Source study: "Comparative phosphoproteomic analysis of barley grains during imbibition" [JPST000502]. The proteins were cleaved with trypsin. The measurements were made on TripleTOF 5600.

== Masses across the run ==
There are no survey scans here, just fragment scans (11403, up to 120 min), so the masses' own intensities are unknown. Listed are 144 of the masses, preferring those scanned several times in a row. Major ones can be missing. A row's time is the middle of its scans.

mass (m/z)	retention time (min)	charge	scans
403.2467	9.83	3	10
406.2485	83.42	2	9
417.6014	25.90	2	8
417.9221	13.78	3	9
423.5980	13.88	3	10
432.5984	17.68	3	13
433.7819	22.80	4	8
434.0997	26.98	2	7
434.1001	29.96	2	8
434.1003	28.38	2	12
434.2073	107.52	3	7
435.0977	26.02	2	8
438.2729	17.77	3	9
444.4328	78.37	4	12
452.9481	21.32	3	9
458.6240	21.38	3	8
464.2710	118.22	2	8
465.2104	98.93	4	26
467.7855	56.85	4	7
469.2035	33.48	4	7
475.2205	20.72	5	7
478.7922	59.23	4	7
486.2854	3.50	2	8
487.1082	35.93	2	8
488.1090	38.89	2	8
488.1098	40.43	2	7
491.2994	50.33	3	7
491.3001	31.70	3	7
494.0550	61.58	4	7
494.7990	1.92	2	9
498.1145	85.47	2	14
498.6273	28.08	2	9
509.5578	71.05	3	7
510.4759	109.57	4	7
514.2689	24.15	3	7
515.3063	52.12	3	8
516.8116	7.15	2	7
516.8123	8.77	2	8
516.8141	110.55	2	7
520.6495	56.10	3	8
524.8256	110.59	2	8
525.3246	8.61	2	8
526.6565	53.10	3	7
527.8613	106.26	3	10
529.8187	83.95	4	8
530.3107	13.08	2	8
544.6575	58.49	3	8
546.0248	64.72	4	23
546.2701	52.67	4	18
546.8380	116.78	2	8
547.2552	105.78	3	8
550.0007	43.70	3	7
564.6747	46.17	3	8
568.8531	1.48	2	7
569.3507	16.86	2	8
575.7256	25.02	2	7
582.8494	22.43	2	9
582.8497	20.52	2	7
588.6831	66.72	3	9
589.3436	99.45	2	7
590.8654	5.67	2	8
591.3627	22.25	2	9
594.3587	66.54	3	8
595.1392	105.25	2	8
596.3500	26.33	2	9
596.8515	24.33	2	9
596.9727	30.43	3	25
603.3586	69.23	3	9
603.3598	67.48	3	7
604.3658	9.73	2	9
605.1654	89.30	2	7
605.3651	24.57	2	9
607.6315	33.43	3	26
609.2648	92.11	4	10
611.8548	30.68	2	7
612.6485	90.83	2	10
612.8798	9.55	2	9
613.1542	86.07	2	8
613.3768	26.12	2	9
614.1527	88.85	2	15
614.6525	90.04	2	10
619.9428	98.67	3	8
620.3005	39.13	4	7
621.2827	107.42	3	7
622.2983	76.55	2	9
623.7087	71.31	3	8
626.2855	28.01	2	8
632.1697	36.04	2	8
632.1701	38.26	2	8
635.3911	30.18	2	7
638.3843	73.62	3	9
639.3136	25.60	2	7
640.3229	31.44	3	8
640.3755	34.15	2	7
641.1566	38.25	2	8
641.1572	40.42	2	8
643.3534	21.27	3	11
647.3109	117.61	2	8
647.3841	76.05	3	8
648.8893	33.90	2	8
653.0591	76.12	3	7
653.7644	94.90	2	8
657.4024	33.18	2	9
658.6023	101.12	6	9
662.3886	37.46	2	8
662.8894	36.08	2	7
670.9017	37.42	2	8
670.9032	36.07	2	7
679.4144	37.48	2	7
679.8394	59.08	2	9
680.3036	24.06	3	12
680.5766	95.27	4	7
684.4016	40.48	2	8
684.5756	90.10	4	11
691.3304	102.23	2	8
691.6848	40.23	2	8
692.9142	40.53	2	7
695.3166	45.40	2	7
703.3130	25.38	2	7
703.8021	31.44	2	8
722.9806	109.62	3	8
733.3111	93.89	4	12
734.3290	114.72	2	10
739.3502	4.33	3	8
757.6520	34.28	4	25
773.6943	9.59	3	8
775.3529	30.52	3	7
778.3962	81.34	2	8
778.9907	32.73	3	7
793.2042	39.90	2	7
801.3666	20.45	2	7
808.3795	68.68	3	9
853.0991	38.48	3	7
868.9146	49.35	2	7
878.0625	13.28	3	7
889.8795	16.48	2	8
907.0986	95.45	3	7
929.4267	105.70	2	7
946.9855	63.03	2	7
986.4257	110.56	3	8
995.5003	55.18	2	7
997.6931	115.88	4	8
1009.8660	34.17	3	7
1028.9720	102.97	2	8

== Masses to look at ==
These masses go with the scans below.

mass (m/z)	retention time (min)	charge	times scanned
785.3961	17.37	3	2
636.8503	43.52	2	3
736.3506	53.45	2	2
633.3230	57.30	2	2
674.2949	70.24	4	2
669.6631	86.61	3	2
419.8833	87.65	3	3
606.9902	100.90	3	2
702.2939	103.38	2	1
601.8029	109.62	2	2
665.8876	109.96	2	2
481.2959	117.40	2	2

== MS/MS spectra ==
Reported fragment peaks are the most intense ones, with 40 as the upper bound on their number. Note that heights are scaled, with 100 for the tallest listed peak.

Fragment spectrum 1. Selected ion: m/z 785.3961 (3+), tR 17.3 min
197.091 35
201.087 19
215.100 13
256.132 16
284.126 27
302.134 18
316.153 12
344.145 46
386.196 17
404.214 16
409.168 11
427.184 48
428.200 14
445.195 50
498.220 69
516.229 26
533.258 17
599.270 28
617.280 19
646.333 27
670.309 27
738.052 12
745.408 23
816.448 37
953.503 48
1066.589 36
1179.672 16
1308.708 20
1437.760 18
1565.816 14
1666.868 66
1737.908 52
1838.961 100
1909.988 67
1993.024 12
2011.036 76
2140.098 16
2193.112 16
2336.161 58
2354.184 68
Peak labels:
mz,ion
404.21,y3
533.26,y4
646.33,y5
745.41,y6
816.45,y7
953.50,y8
1066.59,y9
1179.67,y10
1308.71,y11
1437.76,y12
1565.82,y13
1666.87,y14
1737.91,y15
1838.96,y16
1909.99,y17
2011.04,y18
2140.10,y19
215.10,b2
344.15,b3
445.20,b4
516.23,b5
617.28,b6
1993.02,y18-18
2193.11,y20-18
197.09,b2-18
427.18,b4-18
498.22,b5-18
599.27,b6-18
670.31,b7-18
316.15,a3
2354.18,precursor
201.09,internal AE
284.13,internal AET-18
302.13,internal AET
Peptide call: [+42.0106]-TAETATATQEELLHAVLEEQK
Est. probability: 99%
Alternative assignments: none in contention

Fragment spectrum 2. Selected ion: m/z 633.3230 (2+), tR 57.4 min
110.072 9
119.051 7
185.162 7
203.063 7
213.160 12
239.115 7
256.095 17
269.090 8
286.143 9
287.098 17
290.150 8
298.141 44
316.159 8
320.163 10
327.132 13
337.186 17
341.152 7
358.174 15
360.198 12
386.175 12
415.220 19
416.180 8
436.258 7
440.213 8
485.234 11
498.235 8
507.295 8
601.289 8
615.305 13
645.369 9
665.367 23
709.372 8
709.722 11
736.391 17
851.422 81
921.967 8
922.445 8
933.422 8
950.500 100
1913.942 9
Peak labels:
mz,ion
337.19,y2
436.26,y3
507.30,y4
665.37,y6
736.39,y7
851.42,y8
950.50,y9
203.06,b2
415.22,b4
601.29,b6
320.16,y2-17
298.14,b3-18
213.16,internal IV
286.14,internal VDA
290.15,internal VW[+3.9949]
Peptide call: DSIVDASAAVW[+3.9949]K
Est. probability: 90%
Alternative assignments: none in contention

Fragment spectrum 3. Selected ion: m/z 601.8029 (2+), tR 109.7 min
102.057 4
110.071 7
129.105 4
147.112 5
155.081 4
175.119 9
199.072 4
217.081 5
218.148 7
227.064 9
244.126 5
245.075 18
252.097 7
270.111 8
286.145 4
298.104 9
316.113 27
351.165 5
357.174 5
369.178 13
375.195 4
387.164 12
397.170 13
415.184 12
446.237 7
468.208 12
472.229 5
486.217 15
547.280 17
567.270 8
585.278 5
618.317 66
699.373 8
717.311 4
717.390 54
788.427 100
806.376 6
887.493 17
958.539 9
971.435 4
Peak labels:
mz,ion
175.12,y1
375.20,y3
446.24,y4
547.28,y5
618.32,y6
717.39,y7
788.43,y8
887.49,y9
958.54,y10
245.08,b2
316.11,b3
415.18,b4
486.22,b5
585.28,b6
699.37,y7-18
227.06,b2-18
298.10,b3-18
397.17,b4-18
468.21,b5-18
567.27,b6-18
217.08,a2
244.13,internal ATA
357.17,internal DAVA
Peptide call: EDAVAVATAAER
Est. probability: 99%
Alternative assignments: none in contention

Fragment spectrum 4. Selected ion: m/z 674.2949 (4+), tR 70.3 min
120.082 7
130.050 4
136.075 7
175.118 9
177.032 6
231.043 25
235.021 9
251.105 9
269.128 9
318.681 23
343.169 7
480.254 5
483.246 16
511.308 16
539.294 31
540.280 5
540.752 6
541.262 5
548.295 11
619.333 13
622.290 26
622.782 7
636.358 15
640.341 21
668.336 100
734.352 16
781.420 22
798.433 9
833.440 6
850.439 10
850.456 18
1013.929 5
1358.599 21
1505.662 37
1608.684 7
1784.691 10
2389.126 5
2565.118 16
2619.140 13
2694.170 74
Peak labels:
mz,ion
175.12,y1
636.36,y5
318.68,y5^2+
850.46,y7
483.25,y8^2+
540.75,y9^2+
622.29,y10^2+
1358.60,y11
1505.66,y12
1013.93,y14^2+
2565.12,y19
343.17,b3
539.29,b5
668.34,b6
781.42,b7
548.30,y4-17
619.33,y5-17
734.35,y6-17
833.44,y7-17
269.13,b2-17
640.34,a6
2694.17,precursor
120.08,F immonium
136.08,Y immonium
Peptide call: ERGPVEIC[+305.0682]FDYDDVDAAYRR
Est. probability: 85%
Alternative assignments: something unlisted, 15%

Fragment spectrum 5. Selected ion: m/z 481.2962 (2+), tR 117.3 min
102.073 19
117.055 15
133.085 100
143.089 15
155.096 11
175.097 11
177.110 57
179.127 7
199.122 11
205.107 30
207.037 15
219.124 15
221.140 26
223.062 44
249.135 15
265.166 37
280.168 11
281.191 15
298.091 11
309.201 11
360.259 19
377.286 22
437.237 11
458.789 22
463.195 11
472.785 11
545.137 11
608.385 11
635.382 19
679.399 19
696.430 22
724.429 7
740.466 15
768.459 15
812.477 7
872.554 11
Peak labels: none made
Peptide call: unidentified

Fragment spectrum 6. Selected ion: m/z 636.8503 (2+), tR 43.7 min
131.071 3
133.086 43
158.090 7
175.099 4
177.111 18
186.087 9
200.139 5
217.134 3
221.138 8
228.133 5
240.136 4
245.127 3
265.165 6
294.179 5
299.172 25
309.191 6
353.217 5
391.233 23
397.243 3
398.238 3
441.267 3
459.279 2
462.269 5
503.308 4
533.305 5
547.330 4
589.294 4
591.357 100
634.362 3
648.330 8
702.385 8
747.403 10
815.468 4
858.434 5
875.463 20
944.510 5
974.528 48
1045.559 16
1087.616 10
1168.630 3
Peak labels:
mz,ion
294.18,y2
391.23,y3
462.27,y4
533.31,y5
648.33,y6
747.40,y7
875.46,y8
974.53,y9
1087.62,y10
186.09,b2
299.17,b3
398.24,b4
858.43,y8-17
158.09,a2
200.14,internal VQ-28
217.13,internal PF-28
228.13,internal VQ
245.13,internal PF
Peptide call: NAIVQVDAAPFK
Est. probability: 99%
Alternative assignments: none in contention

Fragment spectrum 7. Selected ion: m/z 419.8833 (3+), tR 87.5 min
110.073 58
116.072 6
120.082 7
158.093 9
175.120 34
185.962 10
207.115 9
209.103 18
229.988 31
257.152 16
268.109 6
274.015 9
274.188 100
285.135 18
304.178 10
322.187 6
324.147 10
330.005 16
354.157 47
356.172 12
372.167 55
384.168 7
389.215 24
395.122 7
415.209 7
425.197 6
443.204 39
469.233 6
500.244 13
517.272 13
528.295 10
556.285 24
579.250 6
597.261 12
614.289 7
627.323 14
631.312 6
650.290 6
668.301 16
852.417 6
Peak labels:
mz,ion
175.12,y1
274.19,y2
389.22,y3
517.27,y4
631.31,y5
372.17,b3
443.20,b4
556.29,b5
627.32,b6
158.09,y1-17
500.24,y4-17
614.29,y5-17
354.16,b3-18
425.20,b4-18
207.12,a2
415.21,a4
528.30,a5
209.10,internal HA
285.14,internal FH
322.19,internal HAL
356.17,internal FHA
110.07,H immonium
120.08,F immonium
Peptide call: SFHALANQDVR
Est. probability: 99%
Alternative assignments: none in contention

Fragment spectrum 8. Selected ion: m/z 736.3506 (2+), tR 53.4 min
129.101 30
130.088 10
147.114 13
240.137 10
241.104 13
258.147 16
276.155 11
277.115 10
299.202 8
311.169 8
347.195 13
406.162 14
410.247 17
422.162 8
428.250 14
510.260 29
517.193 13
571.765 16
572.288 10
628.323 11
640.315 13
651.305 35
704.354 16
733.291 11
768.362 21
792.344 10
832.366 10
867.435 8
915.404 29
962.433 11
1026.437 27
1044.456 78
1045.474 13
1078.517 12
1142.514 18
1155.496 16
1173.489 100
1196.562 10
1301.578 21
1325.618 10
Peak labels:
mz,ion
147.11,y1
276.16,y2
347.20,y3
510.26,y4
915.40,y7
1044.46,y8
1173.49,y9
1301.58,y10
651.31,y10^2+
299.20,b3
428.25,b4
704.35,b6
962.43,b8
1196.56,b10
129.10,y1-18
130.09,y1-17
258.15,y2-18
1026.44,y8-18
1155.50,y9-18
410.25,b4-18
277.12,internal EF
406.16,internal EEF
Peptide call: GLKEEFEEYAEK
Est. probability: 99%
Alternative assignments: none in contention

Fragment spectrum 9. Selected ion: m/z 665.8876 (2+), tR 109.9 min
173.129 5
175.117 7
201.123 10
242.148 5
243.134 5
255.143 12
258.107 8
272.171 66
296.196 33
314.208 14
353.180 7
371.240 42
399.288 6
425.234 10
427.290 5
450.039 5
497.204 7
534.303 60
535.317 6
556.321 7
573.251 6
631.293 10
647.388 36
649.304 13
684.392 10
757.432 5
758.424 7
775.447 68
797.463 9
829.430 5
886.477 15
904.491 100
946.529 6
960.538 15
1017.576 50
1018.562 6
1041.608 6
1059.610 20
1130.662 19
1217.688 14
Peak labels:
mz,ion
175.12,y1
272.17,y2
371.24,y3
534.30,y4
647.39,y5
775.45,y6
904.49,y7
1017.58,y8
1130.66,y9
1217.69,y10
201.12,b2
314.21,b3
427.29,b4
684.39,b6
797.46,b7
960.54,b8
1059.61,b9
255.14,y2-17
758.42,y6-17
886.48,y7-18
296.20,b3-18
1041.61,b9-18
173.13,a2
242.15,internal QI
243.13,internal LE
258.11,internal EQ
Peptide call: LSLLEQIYVPR
Est. probability: 99%
Alternative assignments: none in contention

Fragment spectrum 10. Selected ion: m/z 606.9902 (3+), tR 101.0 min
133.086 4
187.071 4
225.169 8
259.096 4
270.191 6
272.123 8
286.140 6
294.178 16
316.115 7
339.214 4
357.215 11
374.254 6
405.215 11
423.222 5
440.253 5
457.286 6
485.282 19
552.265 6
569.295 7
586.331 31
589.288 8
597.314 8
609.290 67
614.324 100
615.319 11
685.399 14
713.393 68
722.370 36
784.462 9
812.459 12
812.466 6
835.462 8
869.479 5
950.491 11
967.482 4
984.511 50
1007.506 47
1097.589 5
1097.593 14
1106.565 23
Peak labels:
mz,ion
294.18,y2
423.22,y3
552.27,y4
609.29,y5
722.37,y6
835.46,y7
950.49,y8
1007.51,y9
1106.57,y10
270.19,b2
485.28,b4
614.32,b5
713.39,b6
812.46,b7
869.48,b8
984.51,b9
1097.59,b10
405.22,y3-18
339.21,b3-18
967.48,b9-17
457.29,a4
586.33,a5
685.40,a6
784.46,a7
187.07,internal GE
272.12,internal VGD
286.14,internal GDL
316.12,internal GEE
Peptide call: RISQEVVGDLLGEEFK
Est. probability: 99%
Alternative assignments: none in contention

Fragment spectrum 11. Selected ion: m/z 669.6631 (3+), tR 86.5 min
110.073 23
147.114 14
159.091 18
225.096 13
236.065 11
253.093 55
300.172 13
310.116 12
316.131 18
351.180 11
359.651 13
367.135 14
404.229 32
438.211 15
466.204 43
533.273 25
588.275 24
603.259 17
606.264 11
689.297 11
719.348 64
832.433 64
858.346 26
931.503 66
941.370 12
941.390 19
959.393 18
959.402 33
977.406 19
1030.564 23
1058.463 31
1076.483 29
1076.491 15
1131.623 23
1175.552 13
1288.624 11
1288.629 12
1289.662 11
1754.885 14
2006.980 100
Peak labels:
mz,ion
147.11,y1
404.23,y3
533.27,y4
719.35,y5
832.43,y6
931.50,y7
1030.56,y8
1131.62,y9
1754.89,y16
253.09,b2
310.12,b3
367.14,b4
466.20,b5
603.26,b6
359.65,b7^2+
977.41,b10
1076.48,b11
1175.55,b12
588.28,b12^2+
1288.63,b13
858.35,b9-18
959.39,b10-18
1058.46,b11-18
225.10,a2
438.21,a5
2006.98,precursor
300.17,internal LW
316.13,internal WE
351.18,internal HGGV
110.07,H immonium
159.09,W immonium
Peptide call: DHGGVHDGTTVVLWEWAK
Est. probability: 99%
Alternative assignments: none in contention

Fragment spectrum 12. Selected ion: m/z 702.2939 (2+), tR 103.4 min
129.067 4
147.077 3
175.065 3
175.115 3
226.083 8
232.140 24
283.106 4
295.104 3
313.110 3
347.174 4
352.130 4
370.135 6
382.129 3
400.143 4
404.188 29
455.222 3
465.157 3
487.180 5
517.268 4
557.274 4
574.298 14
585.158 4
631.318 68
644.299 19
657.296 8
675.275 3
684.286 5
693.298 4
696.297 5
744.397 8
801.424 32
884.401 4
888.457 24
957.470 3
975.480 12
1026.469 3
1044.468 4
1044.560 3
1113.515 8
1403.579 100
Peak labels:
mz,ion
175.12,y1
232.14,y2
347.17,y3
404.19,y4
517.27,y5
574.30,y6
631.32,y7
744.40,y8
801.42,y9
888.46,y10
975.48,y11
557.27,y6-17
957.47,y11-18
585.16,b6-18
147.08,a2
693.30,precursor-18^2+
1403.58,precursor
Peptide call: SSSS[+79.9663]SSGLGGIGDGR
Est. probability: 30%
Alternative assignments: SS[+79.9663]SSSSGLGGIGDGR, 30%; SSS[+79.9663]SSSGLGGIGDGR, 20%; S[+79.9663]SSSSSGLGGIGDGR, 15%
Localization is not certain.

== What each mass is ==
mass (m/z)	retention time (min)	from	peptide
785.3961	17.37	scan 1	[+42.0106]-TAETATATQEELLHAVLEEQK
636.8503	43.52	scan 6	NAIVQVDAAPFK
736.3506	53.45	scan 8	GLKEEFEEYAEK
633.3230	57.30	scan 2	DSIVDASAAVW[+3.9949]K
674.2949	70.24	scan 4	ERGPVEIC[+305.0682]FDYDDVDAAYRR
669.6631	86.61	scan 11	DHGGVHDGTTVVLWEWAK
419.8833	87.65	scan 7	SFHALANQDVR
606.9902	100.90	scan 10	RISQEVVGDLLGEEFK
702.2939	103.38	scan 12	SSSS[+79.9663]SSGLGGIGDGR (site uncertain)
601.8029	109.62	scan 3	EDAVAVATAAER
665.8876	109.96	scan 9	LSLLEQIYVPR
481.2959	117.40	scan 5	unknown